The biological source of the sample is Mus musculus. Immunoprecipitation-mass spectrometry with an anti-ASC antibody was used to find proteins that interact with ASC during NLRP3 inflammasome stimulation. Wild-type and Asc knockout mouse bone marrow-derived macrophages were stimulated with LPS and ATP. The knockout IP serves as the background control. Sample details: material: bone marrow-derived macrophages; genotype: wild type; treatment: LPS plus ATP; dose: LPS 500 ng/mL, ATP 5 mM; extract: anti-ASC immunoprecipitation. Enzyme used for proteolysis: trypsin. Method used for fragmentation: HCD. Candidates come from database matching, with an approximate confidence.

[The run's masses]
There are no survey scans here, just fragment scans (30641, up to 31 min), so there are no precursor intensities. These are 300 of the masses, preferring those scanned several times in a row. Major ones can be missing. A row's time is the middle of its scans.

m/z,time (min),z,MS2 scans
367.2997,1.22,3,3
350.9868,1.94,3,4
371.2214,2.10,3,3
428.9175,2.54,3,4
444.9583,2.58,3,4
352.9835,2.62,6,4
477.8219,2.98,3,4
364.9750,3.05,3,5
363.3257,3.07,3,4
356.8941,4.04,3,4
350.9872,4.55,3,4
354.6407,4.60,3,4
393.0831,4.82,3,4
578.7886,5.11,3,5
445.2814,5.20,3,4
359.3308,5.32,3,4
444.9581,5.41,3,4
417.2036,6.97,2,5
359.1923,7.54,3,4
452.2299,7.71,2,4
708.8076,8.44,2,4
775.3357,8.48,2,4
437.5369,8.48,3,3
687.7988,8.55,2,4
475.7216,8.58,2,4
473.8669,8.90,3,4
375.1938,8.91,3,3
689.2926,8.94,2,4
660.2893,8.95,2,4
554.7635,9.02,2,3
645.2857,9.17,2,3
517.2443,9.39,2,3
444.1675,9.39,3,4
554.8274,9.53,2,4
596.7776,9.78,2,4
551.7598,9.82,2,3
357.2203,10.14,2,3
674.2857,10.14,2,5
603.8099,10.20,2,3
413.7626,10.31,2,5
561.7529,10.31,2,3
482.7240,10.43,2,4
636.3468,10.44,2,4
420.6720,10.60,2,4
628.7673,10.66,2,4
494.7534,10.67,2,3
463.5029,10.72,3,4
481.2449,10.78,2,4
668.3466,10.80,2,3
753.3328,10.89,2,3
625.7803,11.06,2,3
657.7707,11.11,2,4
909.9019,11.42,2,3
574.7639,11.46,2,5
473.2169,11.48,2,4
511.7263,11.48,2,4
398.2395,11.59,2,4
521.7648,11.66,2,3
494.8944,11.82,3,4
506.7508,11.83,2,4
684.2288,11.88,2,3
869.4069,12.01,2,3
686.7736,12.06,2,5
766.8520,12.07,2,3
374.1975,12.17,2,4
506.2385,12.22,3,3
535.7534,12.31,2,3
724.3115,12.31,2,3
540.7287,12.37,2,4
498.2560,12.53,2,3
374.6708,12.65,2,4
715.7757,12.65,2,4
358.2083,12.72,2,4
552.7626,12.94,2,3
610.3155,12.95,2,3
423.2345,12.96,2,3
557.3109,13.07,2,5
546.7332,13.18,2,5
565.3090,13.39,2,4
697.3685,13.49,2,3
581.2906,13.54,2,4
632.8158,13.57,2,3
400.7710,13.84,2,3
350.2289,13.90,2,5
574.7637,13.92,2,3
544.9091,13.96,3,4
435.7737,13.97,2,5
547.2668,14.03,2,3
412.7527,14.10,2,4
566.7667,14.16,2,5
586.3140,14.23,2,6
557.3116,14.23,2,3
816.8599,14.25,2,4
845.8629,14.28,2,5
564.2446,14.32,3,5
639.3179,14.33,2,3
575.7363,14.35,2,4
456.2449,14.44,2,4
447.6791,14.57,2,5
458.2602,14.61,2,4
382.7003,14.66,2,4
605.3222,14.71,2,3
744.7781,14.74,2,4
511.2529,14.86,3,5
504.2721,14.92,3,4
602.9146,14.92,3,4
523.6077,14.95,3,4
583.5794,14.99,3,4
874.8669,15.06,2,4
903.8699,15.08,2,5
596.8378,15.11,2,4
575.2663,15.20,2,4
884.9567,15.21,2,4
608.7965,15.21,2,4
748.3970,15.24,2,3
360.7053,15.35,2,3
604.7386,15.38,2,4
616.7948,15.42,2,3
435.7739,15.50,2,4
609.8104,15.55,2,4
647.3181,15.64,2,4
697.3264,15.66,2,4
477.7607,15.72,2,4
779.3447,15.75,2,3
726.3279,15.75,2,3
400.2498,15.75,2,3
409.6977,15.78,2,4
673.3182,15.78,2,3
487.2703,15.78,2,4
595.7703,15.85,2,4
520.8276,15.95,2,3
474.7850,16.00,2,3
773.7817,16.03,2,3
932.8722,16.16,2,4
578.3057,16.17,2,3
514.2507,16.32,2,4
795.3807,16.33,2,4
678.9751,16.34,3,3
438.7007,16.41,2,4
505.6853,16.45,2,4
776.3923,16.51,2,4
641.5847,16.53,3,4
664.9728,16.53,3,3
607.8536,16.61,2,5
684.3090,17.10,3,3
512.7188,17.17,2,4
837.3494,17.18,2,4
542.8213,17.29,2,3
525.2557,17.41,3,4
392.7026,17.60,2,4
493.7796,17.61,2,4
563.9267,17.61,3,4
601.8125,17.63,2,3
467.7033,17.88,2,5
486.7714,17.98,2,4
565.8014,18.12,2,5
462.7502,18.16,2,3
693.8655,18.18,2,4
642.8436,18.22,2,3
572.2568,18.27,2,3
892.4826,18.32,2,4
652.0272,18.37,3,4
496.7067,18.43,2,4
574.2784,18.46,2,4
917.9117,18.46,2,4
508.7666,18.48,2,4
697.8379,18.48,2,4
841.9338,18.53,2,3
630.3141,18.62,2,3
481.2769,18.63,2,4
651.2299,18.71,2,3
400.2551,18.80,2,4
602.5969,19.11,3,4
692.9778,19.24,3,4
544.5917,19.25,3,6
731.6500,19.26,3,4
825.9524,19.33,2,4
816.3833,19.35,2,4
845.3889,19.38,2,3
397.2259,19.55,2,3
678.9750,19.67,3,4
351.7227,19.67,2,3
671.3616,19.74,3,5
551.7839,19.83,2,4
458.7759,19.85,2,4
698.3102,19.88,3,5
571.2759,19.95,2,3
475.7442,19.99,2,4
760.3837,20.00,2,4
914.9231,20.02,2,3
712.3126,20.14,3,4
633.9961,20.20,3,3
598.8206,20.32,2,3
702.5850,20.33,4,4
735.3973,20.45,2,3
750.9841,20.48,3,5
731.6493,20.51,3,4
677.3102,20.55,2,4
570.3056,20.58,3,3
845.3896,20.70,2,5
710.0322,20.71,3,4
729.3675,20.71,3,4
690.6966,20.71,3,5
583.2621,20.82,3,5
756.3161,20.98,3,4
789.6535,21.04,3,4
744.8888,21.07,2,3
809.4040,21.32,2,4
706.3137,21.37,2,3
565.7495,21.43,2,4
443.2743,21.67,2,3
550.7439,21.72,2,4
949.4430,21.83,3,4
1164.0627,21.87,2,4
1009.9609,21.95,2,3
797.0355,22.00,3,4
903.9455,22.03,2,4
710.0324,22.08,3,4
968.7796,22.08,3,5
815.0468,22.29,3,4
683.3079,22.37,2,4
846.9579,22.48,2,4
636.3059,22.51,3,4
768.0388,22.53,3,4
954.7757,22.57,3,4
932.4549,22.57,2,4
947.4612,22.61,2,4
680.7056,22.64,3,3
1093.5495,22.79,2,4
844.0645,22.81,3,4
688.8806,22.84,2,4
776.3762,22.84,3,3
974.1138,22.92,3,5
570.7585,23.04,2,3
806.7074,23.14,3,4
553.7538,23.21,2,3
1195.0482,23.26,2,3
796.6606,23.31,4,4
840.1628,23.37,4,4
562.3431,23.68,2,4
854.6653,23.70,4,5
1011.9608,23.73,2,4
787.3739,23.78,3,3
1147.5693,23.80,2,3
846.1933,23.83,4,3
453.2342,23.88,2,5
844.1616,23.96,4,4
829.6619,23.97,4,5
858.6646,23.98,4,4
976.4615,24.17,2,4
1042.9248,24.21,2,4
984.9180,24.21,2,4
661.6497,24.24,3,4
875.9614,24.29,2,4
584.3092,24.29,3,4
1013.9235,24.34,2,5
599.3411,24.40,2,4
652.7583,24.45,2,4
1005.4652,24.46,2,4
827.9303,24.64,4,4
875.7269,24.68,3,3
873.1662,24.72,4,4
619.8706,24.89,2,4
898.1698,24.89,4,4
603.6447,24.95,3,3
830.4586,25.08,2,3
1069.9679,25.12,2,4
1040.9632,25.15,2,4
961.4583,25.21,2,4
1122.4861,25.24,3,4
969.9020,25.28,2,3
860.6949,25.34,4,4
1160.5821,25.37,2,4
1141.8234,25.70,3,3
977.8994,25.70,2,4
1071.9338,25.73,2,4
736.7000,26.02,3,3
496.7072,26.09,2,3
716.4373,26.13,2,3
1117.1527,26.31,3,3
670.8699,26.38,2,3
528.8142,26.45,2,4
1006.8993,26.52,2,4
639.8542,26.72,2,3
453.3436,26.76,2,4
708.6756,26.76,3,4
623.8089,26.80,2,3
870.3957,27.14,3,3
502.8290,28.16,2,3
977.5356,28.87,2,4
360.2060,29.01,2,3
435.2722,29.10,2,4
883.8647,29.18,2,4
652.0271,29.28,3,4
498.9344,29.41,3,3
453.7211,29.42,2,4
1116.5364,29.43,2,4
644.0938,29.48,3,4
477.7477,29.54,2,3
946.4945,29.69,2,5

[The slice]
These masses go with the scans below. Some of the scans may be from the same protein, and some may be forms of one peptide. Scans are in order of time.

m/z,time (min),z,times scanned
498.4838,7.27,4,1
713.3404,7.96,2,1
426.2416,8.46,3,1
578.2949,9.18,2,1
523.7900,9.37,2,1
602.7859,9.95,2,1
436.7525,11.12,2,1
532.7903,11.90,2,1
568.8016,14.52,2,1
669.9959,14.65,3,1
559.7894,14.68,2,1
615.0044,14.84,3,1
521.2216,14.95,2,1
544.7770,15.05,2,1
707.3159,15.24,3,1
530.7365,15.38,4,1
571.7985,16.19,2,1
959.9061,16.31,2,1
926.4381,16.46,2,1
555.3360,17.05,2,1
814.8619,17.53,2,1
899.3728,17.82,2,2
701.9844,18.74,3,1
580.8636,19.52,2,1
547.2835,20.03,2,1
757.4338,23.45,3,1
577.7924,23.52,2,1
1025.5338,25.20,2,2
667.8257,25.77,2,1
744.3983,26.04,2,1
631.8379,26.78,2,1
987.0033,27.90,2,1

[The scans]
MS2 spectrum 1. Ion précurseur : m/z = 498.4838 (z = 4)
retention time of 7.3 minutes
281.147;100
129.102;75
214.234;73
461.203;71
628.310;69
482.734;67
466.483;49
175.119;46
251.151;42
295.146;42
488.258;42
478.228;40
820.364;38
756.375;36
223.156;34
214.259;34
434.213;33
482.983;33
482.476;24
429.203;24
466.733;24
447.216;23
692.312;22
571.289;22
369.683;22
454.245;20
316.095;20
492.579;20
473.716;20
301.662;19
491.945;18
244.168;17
Peak labels: 175.119 [y1], 488.258 [y4], 692.312 [y6], 820.364 [y7], 571.289 [y10++], 628.310 [y11++], 251.151 [b2], 295.146 [b5++], 461.203 [b8++], 756.375 [y7-CH4SO], 434.213 [b4-H2O], 223.156 [a2]
Sequence: HLNSHM(+15.99)NALHQGM(+15.99)QANR
Certainty: high, 95%
Protein: Glucose-6-phosphate 1-dehydrogenase X (G6pdx, Q00612)

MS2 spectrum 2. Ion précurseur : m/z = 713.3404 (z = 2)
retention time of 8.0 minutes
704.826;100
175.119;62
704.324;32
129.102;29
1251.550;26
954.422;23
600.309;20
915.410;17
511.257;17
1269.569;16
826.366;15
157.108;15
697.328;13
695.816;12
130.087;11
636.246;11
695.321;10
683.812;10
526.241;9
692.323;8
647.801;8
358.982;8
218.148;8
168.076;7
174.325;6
Peak labels: 175.119 [y1], 600.309 [y6], 915.410 [y9], 1269.569 [y13], 511.257 [b5], 697.328 [b7], 826.366 [b8], 954.422 [b10], 526.241 [b11++], 1251.550 [b13], 157.108 [y1-H2O], 704.324 [precursor-H2O++], 704.826 [precursor-NH3++]
Sequence: RGPAEGEEAGPAER
Certainty: very high, 99%
Protein: Protein phosphatase 1 regulatory subunit 12C (Ppp1r12c, Q3UMT1)

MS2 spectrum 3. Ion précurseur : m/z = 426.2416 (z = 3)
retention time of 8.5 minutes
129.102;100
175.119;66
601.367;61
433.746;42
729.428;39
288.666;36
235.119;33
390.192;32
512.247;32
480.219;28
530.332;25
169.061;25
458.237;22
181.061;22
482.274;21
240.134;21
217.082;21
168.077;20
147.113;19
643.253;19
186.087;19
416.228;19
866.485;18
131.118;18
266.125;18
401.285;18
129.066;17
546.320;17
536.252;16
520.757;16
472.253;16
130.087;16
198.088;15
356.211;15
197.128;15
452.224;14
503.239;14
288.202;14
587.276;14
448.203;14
Peak labels: 175.119 [y1], 288.202 [y2], 401.285 [y3], 530.332 [y4], 601.367 [y5], 729.428 [y6], 866.485 [y7], 433.746 [y7++], 482.274 [y8++], 546.320 [y9++], 186.087 [b2], 356.211 [y6-H2O++], 168.077 [b2-H2O], 169.061 [b2-NH3]
Sequence: GQKPHQAEILR
Certainty: very high, 99%
Protein: 2'-5'-oligoadenylate synthase 3 (Oas3, Q8VI93)

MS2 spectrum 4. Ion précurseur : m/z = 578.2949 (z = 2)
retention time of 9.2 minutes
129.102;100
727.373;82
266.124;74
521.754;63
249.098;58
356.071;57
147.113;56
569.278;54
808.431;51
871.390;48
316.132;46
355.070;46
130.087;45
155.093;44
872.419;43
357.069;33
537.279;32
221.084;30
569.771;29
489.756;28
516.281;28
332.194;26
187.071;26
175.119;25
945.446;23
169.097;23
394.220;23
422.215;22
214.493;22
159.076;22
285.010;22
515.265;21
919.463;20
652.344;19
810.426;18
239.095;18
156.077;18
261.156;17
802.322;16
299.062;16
Peak labels: 147.113 [y1], 261.156 [y2], 332.194 [y3], 516.281 [y5], 727.373 [y7], 945.446 [y9], 521.754 [y10++], 129.102 [y1-H2O], 130.087 [y1-NH3], 489.756 [y10-CH4SO++], 316.132 [internal PAM(+15.99)]
Sequence: IPAM(+15.99)PNPSANK
Certainty: very high, 99%
Protein: 2'-5'-oligoadenylate synthase 3 (Oas3, Q8VI93)

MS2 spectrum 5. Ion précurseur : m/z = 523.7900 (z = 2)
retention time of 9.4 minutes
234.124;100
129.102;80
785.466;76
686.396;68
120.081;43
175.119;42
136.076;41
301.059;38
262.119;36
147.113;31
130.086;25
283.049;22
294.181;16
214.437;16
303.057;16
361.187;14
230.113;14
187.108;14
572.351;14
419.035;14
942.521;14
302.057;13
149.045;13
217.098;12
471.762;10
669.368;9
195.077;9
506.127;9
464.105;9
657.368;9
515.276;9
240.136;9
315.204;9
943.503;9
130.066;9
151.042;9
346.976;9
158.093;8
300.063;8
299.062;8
Peak labels: 147.113 [y1], 315.204 [y3], 572.351 [y5], 686.396 [y6], 785.466 [y7], 262.119 [b2], 361.187 [b3], 129.102 [y1-H2O], 130.086 [y1-NH3], 669.368 [y6-NH3], 234.124 [a2], 515.276 [precursor-NH3++], 120.081 [imm. F]
Sequence: NFVNTRPAK
Certainty: very high, 99%
Protein: 2'-5'-oligoadenylate synthase 3 (Oas3, Q8VI93)

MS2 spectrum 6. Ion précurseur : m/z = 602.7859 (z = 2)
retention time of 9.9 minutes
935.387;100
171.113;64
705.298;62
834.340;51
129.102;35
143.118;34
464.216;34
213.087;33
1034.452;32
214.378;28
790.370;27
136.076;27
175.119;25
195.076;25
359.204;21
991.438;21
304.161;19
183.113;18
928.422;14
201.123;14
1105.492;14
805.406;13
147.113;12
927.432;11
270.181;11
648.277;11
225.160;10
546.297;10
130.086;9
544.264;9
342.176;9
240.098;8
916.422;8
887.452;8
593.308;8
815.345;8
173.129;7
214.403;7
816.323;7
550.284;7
Peak labels: 175.119 [y1], 359.204 [y3], 648.277 [y5], 705.298 [y6], 834.340 [y7], 935.387 [y8], 1034.452 [y9], 1105.492 [y10], 171.113 [b2], 270.181 [b3], 342.176 [y3-NH3], 816.323 [y7-H2O], 143.118 [a2], 173.129 [internal VT-CO], 183.113 [internal VT-H2O], 201.123 [internal VT]
Sequence: VAVTEGC[+58.0055]QPSR
Certainty: high, 90%
Protein: Filamin-B (Flnb, Q80X90)

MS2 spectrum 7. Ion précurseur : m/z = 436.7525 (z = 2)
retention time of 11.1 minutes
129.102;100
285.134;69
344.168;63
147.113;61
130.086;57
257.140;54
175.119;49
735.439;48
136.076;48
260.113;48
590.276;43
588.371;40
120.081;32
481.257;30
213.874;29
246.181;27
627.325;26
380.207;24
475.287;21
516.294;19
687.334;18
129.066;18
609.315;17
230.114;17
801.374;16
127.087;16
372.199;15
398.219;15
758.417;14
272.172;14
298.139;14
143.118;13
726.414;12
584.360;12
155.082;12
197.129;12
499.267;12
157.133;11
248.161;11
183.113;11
Peak labels: 147.113 [y1], 246.181 [y2], 475.287 [y4], 588.371 [y5], 735.439 [y6], 285.134 [b2], 398.219 [b3], 499.267 [b4], 627.325 [b5], 129.102 [y1-H2O], 130.086 [y1-NH3], 380.207 [b3-H2O], 481.257 [b4-H2O], 609.315 [b5-H2O], 257.140 [a2], 230.114 [internal TQ], 120.081 [imm. F]
Sequence: HFLTQVK
Certainty: very high, 99%
Protein: 2'-5'-oligoadenylate synthase 3 (Oas3, Q8VI93)

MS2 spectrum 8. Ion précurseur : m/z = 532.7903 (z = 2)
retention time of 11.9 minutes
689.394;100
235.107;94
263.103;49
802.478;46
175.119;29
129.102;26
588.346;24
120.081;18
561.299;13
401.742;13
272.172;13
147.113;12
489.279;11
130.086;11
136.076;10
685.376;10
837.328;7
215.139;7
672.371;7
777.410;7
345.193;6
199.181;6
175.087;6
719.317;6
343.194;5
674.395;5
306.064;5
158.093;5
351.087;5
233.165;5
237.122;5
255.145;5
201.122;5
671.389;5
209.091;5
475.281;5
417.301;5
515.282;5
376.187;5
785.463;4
Peak labels: 147.113 [y1], 588.346 [y5], 689.394 [y6], 802.478 [y7], 401.742 [y7++], 475.281 [y8++], 263.103 [b2], 376.187 [b3], 129.102 [y1-H2O], 130.086 [y1-NH3], 671.389 [y6-H2O], 672.371 [y6-NH3], 235.107 [a2], 215.139 [internal IT], 120.081 [imm. F]
Sequence: DFITSRPTK
Certainty: very high, 99%
Protein: 2'-5'-oligoadenylate synthase 3 (Oas3, Q8VI93)

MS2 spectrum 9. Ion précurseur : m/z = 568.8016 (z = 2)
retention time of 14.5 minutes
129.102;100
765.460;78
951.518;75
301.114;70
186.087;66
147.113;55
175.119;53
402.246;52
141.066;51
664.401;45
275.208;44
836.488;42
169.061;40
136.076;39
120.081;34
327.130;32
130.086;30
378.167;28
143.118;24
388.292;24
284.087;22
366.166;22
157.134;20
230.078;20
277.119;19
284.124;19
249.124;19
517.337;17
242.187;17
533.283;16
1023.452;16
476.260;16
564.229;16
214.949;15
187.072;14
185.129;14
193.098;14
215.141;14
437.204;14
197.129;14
Peak labels: none made
Sequence: unknown

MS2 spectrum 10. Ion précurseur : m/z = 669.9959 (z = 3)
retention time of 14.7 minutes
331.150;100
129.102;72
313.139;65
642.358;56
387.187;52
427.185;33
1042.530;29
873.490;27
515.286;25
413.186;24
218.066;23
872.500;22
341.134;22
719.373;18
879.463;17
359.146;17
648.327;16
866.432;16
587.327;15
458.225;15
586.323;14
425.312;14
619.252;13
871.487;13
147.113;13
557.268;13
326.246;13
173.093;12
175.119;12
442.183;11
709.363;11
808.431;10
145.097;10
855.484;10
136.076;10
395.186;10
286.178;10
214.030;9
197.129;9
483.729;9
Peak labels: 175.119 [y1], 709.363 [y6], 808.431 [y7], 879.463 [y8], 1042.530 [y9], 619.252 [b5], 427.185 [b7++], 483.729 [b8++], 136.076 [imm. Y]
Sequence: REDM(+15.99)APHIYAVAQTAYR
Certainty: high, 90%
Protein: Unconventional myosin-XVIIIa (Myo18a, Q9JMH9)

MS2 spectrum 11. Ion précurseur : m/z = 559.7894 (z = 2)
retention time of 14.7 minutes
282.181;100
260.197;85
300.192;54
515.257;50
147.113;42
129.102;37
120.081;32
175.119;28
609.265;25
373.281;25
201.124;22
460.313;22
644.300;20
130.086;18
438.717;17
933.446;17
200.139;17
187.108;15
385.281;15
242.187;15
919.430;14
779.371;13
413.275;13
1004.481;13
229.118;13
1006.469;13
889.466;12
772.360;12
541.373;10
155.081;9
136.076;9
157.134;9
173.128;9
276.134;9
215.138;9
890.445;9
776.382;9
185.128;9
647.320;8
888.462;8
Peak labels: 175.119 [y1], 609.265 [y5], 779.371 [y7], 438.717 [y8++], 933.446 [y9], 1004.481 [y10], 185.128 [b2], 157.134 [a2]
Sequence: IAGPGLSSC[+58.0055]VR selected as M+1
Certainty: high, 90%
Protein: Filamin-B (Flnb, Q80X90)

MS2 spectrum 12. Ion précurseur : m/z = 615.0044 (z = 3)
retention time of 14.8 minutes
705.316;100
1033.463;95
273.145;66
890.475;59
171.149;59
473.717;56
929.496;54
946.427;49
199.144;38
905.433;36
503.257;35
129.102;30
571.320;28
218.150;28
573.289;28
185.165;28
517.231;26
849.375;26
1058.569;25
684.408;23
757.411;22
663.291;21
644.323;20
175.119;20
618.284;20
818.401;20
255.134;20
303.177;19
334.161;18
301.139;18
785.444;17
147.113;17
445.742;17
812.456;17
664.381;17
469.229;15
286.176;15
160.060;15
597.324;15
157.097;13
Peak labels: 175.119 [y1], 664.381 [y6], 890.475 [y8], 445.742 [y8++], 1058.569 [y10], 785.444 [b7], 185.165 [a2]
Sequence: LVAHNLHPAPEFTAAVR
Certainty: high, 90%
Protein: 2'-5'-oligoadenylate synthase 3 (Oas3, Q8VI93)
Further peaks fit a co-eluting peptide: KQISNLQQSISDAEQR/3 at m/z 615.65, with 303.177 [y2], 503.257 [y4], 571.320 [b5], 618.284 [y5], 684.408 [b6], 705.316 [y6], 818.401 [y7], 905.433 [y8]

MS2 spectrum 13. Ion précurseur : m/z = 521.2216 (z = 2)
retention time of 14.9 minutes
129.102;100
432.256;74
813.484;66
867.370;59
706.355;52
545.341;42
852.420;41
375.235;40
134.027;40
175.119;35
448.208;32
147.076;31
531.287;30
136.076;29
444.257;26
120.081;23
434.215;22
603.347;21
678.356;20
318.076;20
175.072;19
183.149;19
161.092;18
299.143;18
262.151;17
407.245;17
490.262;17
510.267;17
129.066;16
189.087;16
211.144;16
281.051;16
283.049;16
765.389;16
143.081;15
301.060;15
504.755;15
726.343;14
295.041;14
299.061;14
Peak labels: 175.119 [y1], 262.151 [y2], 375.235 [y3], 432.256 [y4], 545.341 [y5], 706.355 [y6], 867.370 [y7], 175.072 [b2], 318.076 [b3-H2O], 147.076 [a2]
Sequence: SSC[+58.0055]C[+58.0055]LGLSR
Certainty: high, 90%
Protein: Unconventional myosin-XVIIIa (Myo18a, Q9JMH9)

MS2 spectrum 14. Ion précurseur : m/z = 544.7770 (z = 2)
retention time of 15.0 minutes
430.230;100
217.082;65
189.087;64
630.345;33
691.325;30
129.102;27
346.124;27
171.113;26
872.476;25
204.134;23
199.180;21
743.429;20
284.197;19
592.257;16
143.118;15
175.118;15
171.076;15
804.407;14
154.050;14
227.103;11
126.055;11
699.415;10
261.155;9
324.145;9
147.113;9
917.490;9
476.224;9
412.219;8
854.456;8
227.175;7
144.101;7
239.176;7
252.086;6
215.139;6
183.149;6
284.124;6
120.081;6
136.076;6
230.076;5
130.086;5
Peak labels: 147.113 [y1], 204.134 [y2], 430.230 [y4], 630.345 [y6], 743.429 [y7], 872.476 [y8], 217.082 [b2], 346.124 [b3], 129.102 [y1-H2O], 130.086 [y1-NH3], 412.219 [y4-H2O], 854.456 [y8-H2O], 189.087 [a2], 227.103 [internal PE], 284.124 [internal PEG]
Sequence: SEELSLPEGK
Certainty: very high, 99%
Protein: Unconventional myosin-XVIIIa (Myo18a, Q9JMH9)

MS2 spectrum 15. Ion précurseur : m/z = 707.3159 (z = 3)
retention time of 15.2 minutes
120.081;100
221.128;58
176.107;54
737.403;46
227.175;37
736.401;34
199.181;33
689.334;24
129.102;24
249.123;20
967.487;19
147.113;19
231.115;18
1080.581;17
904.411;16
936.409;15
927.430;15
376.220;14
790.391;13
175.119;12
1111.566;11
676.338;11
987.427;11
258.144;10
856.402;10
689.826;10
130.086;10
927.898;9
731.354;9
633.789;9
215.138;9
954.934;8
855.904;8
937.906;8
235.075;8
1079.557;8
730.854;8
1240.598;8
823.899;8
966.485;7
Peak labels: 147.113 [y1], 376.220 [y3], 676.338 [y5], 790.391 [y6], 927.430 [y7], 1111.566 [y9], 1240.598 [y10], 689.334 [y11++], 855.904 [y14++], 936.409 [y15++], 249.123 [b2], 987.427 [b16++], 129.102 [y1-H2O], 130.086 [y1-NH3], 258.144 [y2-NH3], 904.411 [y15-CH4SO++], 927.898 [y15-NH3++], 231.115 [b2-H2O], 221.128 [a2], 120.081 [imm. F], 856.402 [y14++ 13C]
Sequence: FTC[+58.0055]SVM[+15.9949]HEALHNHYTQK
Certainty: high, 90%

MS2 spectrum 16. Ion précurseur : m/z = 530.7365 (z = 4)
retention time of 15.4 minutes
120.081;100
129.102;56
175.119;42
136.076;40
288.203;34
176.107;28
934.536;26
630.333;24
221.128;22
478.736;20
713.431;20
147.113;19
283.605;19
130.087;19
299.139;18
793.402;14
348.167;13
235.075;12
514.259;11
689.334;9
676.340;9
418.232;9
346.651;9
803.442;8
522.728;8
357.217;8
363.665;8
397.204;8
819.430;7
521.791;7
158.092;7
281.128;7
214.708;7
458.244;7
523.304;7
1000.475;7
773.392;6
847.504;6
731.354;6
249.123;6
Same neutral mass as scan 15, in a different charge state and at about the same time. The peaks in common include scan 15's b2, y1, y5 and y11++.
Peak labels: 147.113 [y1], 676.340 [y5], 689.334 [y11++], 249.123 [b2], 129.102 [y1-H2O], 130.087 [y1-NH3], 221.128 [a2], 120.081 [imm. F], 136.076 [imm. Y]
Sequence: FTC[+58.0055]SVM[+15.9949]HEALHNHYTQK
Certainty: low, 60%
Not ruled out: anything else [low, 40%]

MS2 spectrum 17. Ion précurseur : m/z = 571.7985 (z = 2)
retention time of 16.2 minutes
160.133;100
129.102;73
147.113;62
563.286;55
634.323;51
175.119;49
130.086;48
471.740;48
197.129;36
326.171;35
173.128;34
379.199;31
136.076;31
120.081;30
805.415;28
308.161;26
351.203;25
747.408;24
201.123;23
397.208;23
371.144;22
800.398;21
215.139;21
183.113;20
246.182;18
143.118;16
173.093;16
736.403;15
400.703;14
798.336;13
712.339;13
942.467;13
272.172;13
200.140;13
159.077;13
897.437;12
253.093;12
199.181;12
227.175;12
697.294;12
Peak labels: 147.113 [y1], 246.182 [y2], 805.415 [y7], 942.467 [y8], 471.740 [y8++], 201.123 [b2], 798.336 [b7], 129.102 [y1-H2O], 130.086 [y1-NH3], 183.113 [b2-H2O], 173.128 [a2], 563.286 [precursor-NH3++]
Sequence: SLHDALC[+58.0055]VVK
Certainty: high, 90%
Protein: T-complex protein 1 subunit alpha (Tcp1, P11983)

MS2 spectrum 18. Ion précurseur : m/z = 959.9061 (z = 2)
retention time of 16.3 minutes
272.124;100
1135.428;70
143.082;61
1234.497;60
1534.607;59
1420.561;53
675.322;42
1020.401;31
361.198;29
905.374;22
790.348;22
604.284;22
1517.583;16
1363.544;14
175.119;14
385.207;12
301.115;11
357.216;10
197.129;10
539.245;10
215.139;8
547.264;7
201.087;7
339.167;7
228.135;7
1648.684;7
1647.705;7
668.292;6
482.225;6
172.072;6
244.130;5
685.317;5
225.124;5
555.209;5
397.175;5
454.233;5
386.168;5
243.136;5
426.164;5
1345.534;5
Peak labels: 175.119 [y1], 361.198 [y2], 547.264 [y4], 604.284 [y5], 675.322 [y6], 790.348 [y7], 905.374 [y8], 1020.401 [y9], 1135.428 [y10], 1234.497 [y11], 1363.544 [y12], 1420.561 [y13], 1534.607 [y14], 143.082 [b2], 272.124 [b3], 385.207 [b4], 685.317 [b7], 1345.534 [y12-H2O], 1517.583 [y14-NH3], 482.225 [b5-NH3], 539.245 [b6-NH3], 668.292 [b7-NH3], 244.130 [a3], 357.216 [a4], 172.072 [internal NG], 201.087 [internal AE], 215.139 [internal EI-CO], 225.124 [internal EI-H2O], 228.135 [internal IN], 243.136 [internal EI], 301.115 [internal NGE]
Sequence: AAEINGEVDDDDAGGEWR
Certainty: very high, 99%
Protein: Unconventional myosin-XVIIIa (Myo18a, Q9JMH9)

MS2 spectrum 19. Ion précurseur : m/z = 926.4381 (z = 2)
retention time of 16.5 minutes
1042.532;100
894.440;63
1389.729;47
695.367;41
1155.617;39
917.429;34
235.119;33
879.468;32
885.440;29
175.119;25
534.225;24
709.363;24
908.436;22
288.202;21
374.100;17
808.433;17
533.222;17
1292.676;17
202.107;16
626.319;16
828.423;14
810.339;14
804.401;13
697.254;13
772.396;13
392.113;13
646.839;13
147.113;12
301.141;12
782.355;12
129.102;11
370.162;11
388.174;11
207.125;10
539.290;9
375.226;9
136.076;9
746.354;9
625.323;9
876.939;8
Relative to scan 10, the neutral mass is about 156.10 Da lighter. The peaks in common include that scan's y1, y6, y7, y8 and y9.
Peak labels: 175.119 [y1], 709.363 [y6], 808.433 [y7], 879.468 [y8], 1042.532 [y9], 1155.617 [y10], 1292.676 [y11], 646.839 [y11++], 1389.729 [y12], 695.367 [y12++], 804.401 [y14++], 392.113 [b3], 810.339 [b7], 374.100 [b3-H2O], 782.355 [a7], 894.440 [precursor-CH4SO++], 917.429 [precursor-H2O++], 207.125 [internal PH-CO], 235.119 [internal PH], 136.076 [imm. Y]
Sequence: EDM(+15.99)APHIYAVAQTAYR
Certainty: very high, 99%
Protein: Unconventional myosin-XVIIIa (Myo18a, Q9JMH9)

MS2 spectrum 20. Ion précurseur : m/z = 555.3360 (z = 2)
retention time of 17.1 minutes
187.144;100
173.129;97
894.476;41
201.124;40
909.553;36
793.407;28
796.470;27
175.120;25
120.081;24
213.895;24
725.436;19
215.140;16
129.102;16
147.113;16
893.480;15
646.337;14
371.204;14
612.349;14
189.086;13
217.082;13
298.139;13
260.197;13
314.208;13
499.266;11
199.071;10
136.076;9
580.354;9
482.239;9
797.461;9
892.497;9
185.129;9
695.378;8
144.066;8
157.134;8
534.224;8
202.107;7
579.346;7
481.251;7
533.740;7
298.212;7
Peak labels: 147.113 [y1], 371.204 [y3], 499.266 [y4], 612.349 [y5], 725.436 [y6], 796.470 [y7], 909.553 [y8], 201.124 [b2], 314.208 [b3], 129.102 [y1-H2O], 481.251 [y4-H2O], 482.239 [y4-NH3], 173.129 [a2], 298.212 [internal LAL]
Sequence: TVLALIQHSK
Certainty: very high, 99%
Protein: 2'-5'-oligoadenylate synthase 3 (Oas3, Q8VI93)

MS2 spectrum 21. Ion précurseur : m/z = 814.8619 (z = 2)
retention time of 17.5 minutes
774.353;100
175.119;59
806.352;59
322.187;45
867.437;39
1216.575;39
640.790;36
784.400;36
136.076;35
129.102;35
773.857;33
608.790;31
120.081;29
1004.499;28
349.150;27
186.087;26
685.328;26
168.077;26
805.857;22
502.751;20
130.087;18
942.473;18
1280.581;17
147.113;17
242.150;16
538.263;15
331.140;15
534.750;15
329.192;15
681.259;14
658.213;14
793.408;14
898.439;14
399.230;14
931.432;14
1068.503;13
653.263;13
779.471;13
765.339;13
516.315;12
Peak labels: 175.119 [y1], 322.187 [y2], 538.263 [y4], 685.328 [y5], 784.400 [y6], 931.432 [y7], 1068.503 [y8], 534.750 [y8++], 1280.581 [y10], 640.790 [y10++], 186.087 [b2], 349.150 [b3], 867.437 [y7-CH4SO], 1004.499 [y8-CH4SO], 502.751 [y8-CH4SO++], 1216.575 [y10-CH4SO], 608.790 [y10-CH4SO++], 168.077 [b2-H2O], 331.140 [b3-H2O], 681.259 [b6-NH3], 805.857 [precursor-H2O++], 806.352 [precursor-NH3++], 120.081 [imm. F], 136.076 [imm. Y]
Sequence: QGYPDHM(+15.99)VFSEFR
Certainty: very high, 99%
Protein: Unconventional myosin-XVIIIa (Myo18a, Q9JMH9)

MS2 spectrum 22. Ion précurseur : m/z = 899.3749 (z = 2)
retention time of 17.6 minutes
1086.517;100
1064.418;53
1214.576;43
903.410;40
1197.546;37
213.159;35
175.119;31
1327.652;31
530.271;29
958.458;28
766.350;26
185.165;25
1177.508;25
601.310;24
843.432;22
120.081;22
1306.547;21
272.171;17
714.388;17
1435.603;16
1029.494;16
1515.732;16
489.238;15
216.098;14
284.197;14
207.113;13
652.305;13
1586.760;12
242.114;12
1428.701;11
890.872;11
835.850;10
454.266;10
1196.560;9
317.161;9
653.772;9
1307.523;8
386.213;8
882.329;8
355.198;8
Peak labels: 175.119 [y1], 489.238 [y4], 652.305 [y5], 766.350 [y6], 903.410 [y7], 1064.418 [y8], 1177.508 [y9], 1306.547 [y10], 653.772 [y10++], 1435.603 [y11], 216.098 [b3], 890.872 [precursor-NH3++], 120.081 [imm. F]
Sequence: GASFEELC[+58.0055]HNYAQDR
Certainty: high, 90%
Protein: Unconventional myosin-XVIIIa (Myo18a, Q9JMH9)
Further peaks fit a co-eluting peptide: LVASTLQGADELAGSNPR/2 at m/z 899.97, with 213.159 [b2], 272.171 [y2], 284.197 [b3], 386.213 [y3], 530.271 [y5], 601.310 [y6], 714.388 [y7], 843.432 [y8], 958.458 [y9], 1029.494 [y10], 1086.517 [y11], 1214.576 [y12], 1327.652 [y13], 1428.701 [y14], 1515.732 [y15]

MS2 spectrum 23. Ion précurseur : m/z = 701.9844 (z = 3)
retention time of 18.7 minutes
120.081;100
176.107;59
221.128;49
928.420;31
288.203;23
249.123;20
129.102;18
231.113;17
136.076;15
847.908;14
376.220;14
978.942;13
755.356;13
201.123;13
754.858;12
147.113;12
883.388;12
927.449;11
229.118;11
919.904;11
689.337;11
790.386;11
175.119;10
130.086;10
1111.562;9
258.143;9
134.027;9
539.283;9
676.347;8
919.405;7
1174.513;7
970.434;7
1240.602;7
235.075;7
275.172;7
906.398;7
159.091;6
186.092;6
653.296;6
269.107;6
Relative to scan 15, this peptide measures about 15.99 Da lighter. Shared peaks include that scan's y1, y3, y5, y6, y7, y9, y10 and y11++. Shifted by that mass, divided by the ion's charge: that scan's y14++ to 847.908, y15++ to 928.420.
Peak labels: 147.113 [y1], 275.172 [y2], 376.220 [y3], 539.283 [y4], 676.347 [y5], 790.386 [y6], 927.449 [y7], 1111.562 [y9], 1240.602 [y10], 689.337 [y11++], 754.858 [y12++], 847.908 [y14++], 928.420 [y15++], 978.942 [y16++], 249.123 [b2], 129.102 [y1-H2O], 130.086 [y1-NH3], 258.143 [y2-NH3], 919.405 [y15-H2O++], 919.904 [y15-NH3++], 970.434 [y16-NH3++], 231.113 [b2-H2O], 221.128 [a2], 269.107 [internal MH], 120.081 [imm. F], 136.076 [imm. Y], 755.356 [y12++ 13C]
Sequence: FTC[+58.0055]SVMHEALHNHYTQK
Certainty: high, 90%

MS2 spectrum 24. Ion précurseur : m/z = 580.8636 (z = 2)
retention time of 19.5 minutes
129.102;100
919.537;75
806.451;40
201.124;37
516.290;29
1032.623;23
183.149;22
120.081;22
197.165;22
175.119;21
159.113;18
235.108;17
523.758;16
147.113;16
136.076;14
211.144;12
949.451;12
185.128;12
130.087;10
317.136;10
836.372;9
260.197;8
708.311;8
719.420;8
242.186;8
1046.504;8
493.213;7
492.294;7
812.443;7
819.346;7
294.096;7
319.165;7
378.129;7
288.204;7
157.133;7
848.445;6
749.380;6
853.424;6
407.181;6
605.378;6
Peak labels: 175.119 [y1], 492.294 [y4], 605.378 [y5], 719.420 [y6], 806.451 [y7], 919.537 [y8], 1032.623 [y9], 242.186 [b2], 120.081 [imm. F]
Sequence: KIISNLFLGR
Certainty: very high, 99%
Protein: Unconventional myosin-XVIIIa (Myo18a, Q9JMH9)

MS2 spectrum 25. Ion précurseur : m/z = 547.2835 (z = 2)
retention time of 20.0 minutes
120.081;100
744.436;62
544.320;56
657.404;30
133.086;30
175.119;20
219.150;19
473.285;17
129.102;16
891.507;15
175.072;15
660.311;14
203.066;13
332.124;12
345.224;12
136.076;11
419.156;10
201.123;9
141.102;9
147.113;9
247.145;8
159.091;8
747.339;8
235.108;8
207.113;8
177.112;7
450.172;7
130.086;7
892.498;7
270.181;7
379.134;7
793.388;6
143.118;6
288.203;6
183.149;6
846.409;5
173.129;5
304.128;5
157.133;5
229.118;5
Peak labels: 175.119 [y1], 288.203 [y2], 345.224 [y3], 473.285 [y4], 544.320 [y5], 657.404 [y6], 744.436 [y7], 891.507 [y8], 203.066 [b2], 332.124 [b3-H2O], 419.156 [b4-H2O], 175.072 [a2], 173.129 [internal SL-CO], 201.123 [internal SL], 207.113 [internal SF-CO], 235.108 [internal SF], 120.081 [imm. F]
Sequence: DSFSLAQGLR
Certainty: very high, 99%
Protein: 2'-5'-oligoadenylate synthase 3 (Oas3, Q8VI93)

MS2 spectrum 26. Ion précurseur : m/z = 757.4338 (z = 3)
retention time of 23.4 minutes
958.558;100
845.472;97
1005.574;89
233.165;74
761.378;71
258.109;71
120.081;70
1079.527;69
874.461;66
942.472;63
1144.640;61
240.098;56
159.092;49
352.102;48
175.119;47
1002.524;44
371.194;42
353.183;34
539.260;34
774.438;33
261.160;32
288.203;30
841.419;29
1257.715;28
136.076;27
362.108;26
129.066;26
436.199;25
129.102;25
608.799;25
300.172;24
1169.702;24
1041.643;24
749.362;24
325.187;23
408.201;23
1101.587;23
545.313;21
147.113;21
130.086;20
Peak labels: 175.119 [y1], 288.203 [y2], 761.378 [y6], 874.461 [y7], 1002.524 [y8], 1101.587 [y9], 1005.574 [y17++], 261.160 [b2], 1041.643 [b9], 1169.702 [b10], 233.165 [a2], 120.081 [imm. F]
Sequence: LFTTVRPLIQVQLSEEQIR
Certainty: very high, 99%
Protein: Unconventional myosin-XVIIIa (Myo18a, Q9JMH9)
Further peaks fit a co-eluting peptide: EQLWLANEGLITK/2 at m/z 757.91, with 147.113 [y1], 258.109 [b2], 371.194 [b3], 774.438 [y7], 845.472 [y8], 958.558 [y9], 1144.640 [y10], 1257.715 [y11]

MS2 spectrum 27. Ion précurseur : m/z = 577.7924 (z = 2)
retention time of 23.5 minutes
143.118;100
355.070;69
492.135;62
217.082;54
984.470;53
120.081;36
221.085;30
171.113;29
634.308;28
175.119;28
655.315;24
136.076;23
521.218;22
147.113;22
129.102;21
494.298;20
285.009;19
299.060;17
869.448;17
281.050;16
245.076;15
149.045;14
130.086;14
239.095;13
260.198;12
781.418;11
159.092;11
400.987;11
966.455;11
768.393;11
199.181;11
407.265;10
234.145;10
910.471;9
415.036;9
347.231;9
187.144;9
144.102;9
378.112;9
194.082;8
Peak labels: 147.113 [y1], 260.198 [y2], 407.265 [y3], 494.298 [y4], 655.315 [y5], 768.393 [y6], 869.448 [y7], 984.470 [y8], 171.113 [b2], 129.102 [y1-H2O], 130.086 [y1-NH3], 966.455 [y8-H2O], 143.118 [a2], 120.081 [imm. F]
Sequence: AVDTIC[+58.0055]SFLK
Certainty: high, 90%
Protein: 2'-5'-oligoadenylate synthase 3 (Oas3, Q8VI93)

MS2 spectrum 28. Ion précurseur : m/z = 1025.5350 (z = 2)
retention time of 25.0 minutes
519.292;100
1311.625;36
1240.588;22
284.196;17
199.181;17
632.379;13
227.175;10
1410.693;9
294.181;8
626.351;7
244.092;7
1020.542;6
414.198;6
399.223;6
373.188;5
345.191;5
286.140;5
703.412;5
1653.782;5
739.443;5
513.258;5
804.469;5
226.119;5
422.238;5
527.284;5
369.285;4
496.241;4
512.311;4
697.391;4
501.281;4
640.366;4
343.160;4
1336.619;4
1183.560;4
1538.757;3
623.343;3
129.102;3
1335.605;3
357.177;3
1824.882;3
Peak labels: none made
Sequence: not identified

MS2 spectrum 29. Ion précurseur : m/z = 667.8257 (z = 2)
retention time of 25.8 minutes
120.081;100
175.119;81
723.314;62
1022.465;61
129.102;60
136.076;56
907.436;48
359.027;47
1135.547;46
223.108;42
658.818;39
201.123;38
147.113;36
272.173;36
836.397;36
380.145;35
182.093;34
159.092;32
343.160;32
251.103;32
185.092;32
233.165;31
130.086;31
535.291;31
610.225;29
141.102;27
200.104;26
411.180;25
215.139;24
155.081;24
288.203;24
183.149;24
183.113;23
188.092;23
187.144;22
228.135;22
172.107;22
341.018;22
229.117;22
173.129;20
Peak labels: 175.119 [y1], 288.203 [y2], 610.225 [y4], 723.314 [y5], 836.397 [y6], 907.436 [y7], 1022.465 [y8], 1135.547 [y9], 200.104 [b2], 182.093 [b2-H2O], 172.107 [a2], 658.818 [precursor-H2O++]
Sequence: QAIDAILC[+58.0055]C[+58.0055]LR
Certainty: high, 90%
Protein: 2'-5'-oligoadenylate synthase 3 (Oas3, Q8VI93)

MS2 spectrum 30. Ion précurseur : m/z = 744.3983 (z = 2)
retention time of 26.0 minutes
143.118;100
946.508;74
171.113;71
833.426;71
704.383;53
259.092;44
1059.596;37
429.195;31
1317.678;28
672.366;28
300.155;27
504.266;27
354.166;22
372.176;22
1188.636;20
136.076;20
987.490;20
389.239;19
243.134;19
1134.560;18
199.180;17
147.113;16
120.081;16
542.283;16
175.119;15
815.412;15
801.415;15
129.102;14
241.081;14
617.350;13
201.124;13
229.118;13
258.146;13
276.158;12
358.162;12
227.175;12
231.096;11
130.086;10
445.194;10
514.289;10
Peak labels: 147.113 [y1], 276.158 [y2], 389.239 [y3], 504.266 [y4], 617.350 [y5], 704.383 [y6], 833.426 [y7], 946.508 [y8], 1059.596 [y9], 1188.636 [y10], 1317.678 [y11], 171.113 [b2], 300.155 [b3], 429.195 [b4], 542.283 [b5], 129.102 [y1-H2O], 130.086 [y1-NH3], 258.146 [y2-H2O], 815.412 [y7-H2O], 143.118 [a2], 514.289 [a5], 199.180 [internal LL-CO], 201.124 [internal SL], 227.175 [internal LL], 229.118 [internal VE], 231.096 [internal EE-CO], 241.081 [internal EE-H2O], 243.134 [internal EL], 259.092 [internal EE], 354.166 [internal EEL-H2O], 358.162 [internal VEE], 372.176 [internal EEL], 445.194 [internal ESLD]
Sequence: AVEELLESLDLEK
Certainty: very high, 99%
Protein: Unconventional myosin-XVIIIa (Myo18a, Q9JMH9)

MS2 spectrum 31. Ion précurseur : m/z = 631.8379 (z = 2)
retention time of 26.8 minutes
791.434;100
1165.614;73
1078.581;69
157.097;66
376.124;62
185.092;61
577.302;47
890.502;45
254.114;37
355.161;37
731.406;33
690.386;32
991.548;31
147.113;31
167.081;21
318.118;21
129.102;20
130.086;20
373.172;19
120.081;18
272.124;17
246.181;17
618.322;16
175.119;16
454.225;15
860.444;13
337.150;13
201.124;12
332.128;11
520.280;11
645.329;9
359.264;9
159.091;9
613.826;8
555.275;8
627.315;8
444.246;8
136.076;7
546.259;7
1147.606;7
Peak labels: 147.113 [y1], 246.181 [y2], 359.264 [y3], 520.280 [y4], 577.302 [y5], 690.386 [y6], 791.434 [y7], 890.502 [y8], 991.548 [y9], 1078.581 [y10], 1165.614 [y11], 185.092 [b2], 272.124 [b3], 373.172 [b4], 129.102 [y1-H2O], 130.086 [y1-NH3], 1147.606 [y11-H2O], 167.081 [b2-H2O], 254.114 [b3-H2O], 355.161 [b4-H2O], 454.225 [b5-H2O], 555.275 [b6-H2O], 157.097 [a2], 201.124 [internal TV], 332.128 [internal LGC[+58.0055]]
Sequence: PSSTVTLGC[+58.0055]LVK
Certainty: high, 90%

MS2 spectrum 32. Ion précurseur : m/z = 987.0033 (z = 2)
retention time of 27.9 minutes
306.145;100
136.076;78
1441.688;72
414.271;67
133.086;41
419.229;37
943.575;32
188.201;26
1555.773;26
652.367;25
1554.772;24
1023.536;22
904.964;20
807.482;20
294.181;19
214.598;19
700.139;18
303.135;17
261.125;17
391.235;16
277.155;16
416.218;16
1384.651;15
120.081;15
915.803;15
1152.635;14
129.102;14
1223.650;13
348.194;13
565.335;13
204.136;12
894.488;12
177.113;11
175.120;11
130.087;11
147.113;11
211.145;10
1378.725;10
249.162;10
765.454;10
Peak labels: 147.113 [y1], 294.181 [y2], 565.335 [y5], 652.367 [y6], 765.454 [y7], 894.488 [y8], 1023.536 [y9], 1223.650 [y11], 1441.688 [y13], 1554.772 [y14], 306.145 [b3], 419.229 [b4], 129.102 [y1-H2O], 130.087 [y1-NH3], 277.155 [y2-NH3], 391.235 [a4], 348.194 [internal AYL], 120.081 [imm. F], 136.076 [imm. Y], 1555.773 [y14 13C]
Sequence: AAYLLGC[+58.0055]SLEELSSAIFK
Certainty: high, 90%
Protein: Unconventional myosin-XVIIIa (Myo18a, Q9JMH9)

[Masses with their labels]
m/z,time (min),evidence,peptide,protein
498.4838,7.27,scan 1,HLNSHM(+15.99)NALHQGM(+15.99)QANR,G6pdx
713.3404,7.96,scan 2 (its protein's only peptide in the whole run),RGPAEGEEAGPAER,Ppp1r12c (rests on one peptide)
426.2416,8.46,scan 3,GQKPHQAEILR,Oas3
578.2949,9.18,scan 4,IPAM(+15.99)PNPSANK,Oas3
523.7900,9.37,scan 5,NFVNTRPAK,Oas3
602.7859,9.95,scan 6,VAVTEGC[+58.0055]QPSR,Flnb
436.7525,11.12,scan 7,HFLTQVK,Oas3
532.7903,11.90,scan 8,DFITSRPTK,Oas3
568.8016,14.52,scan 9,no label,-
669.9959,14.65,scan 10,REDM(+15.99)APHIYAVAQTAYR,Myo18a
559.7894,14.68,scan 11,IAGPGLSSC[+58.0055]VR selected as M+1,Flnb
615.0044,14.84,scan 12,LVAHNLHPAPEFTAAVR,Oas3
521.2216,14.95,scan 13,SSC[+58.0055]C[+58.0055]LGLSR,Myo18a
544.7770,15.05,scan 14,SEELSLPEGK,Myo18a
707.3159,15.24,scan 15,FTC[+58.0055]SVM[+15.9949]HEALHNHYTQK,-
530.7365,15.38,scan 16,FTC[+58.0055]SVM[+15.9949]HEALHNHYTQK (uncertain),-
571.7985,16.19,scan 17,SLHDALC[+58.0055]VVK,Tcp1
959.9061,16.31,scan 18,AAEINGEVDDDDAGGEWR,Myo18a
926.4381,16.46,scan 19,EDM(+15.99)APHIYAVAQTAYR,Myo18a
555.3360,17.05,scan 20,TVLALIQHSK,Oas3
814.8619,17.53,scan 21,QGYPDHM(+15.99)VFSEFR,Myo18a
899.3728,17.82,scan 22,GASFEELC[+58.0055]HNYAQDR,Myo18a
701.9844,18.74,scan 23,FTC[+58.0055]SVMHEALHNHYTQK,-
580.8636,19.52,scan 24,KIISNLFLGR,Myo18a
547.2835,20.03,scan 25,DSFSLAQGLR,Oas3
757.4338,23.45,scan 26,LFTTVRPLIQVQLSEEQIR,Myo18a
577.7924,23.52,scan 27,AVDTIC[+58.0055]SFLK,Oas3
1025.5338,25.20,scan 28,no label,-
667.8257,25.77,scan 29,QAIDAILC[+58.0055]C[+58.0055]LR,Oas3
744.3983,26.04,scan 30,AVEELLESLDLEK,Myo18a
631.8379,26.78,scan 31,PSSTVTLGC[+58.0055]LVK,-
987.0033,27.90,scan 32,AAYLLGC[+58.0055]SLEELSSAIFK,Myo18a

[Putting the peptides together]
- Scans 3, 4, 5, 7, 8, 12, 20, 25, 27 and 29: 10 peptides of 2'-5'-oligoadenylate synthase 3 (Oas3, Q8VI93). These scans cover residues 14-30, 189-197, 242-261, 395-405, 488-498, 540-550, 819-825, 827-836 and 984-992 of its 1138 residues.
- Scans 6 and 11: 2 peptides of Filamin-B (Flnb, Q80X90). These scans cover residues 1320-1330 and 1426-1436 of its 2602 residues.
- Scans 10, 13, 14, 18, 19, 21, 22, 24, 26, 30 and 32: 11 peptides of Unconventional myosin-XVIIIa (Myo18a, Q9JMH9). These scans cover residues 368-377, 467-483, 698-715, 802-816, 964-973, 1106-1118, 1144-1165, 1235-1253 and 1351-1368 of its 2050 residues.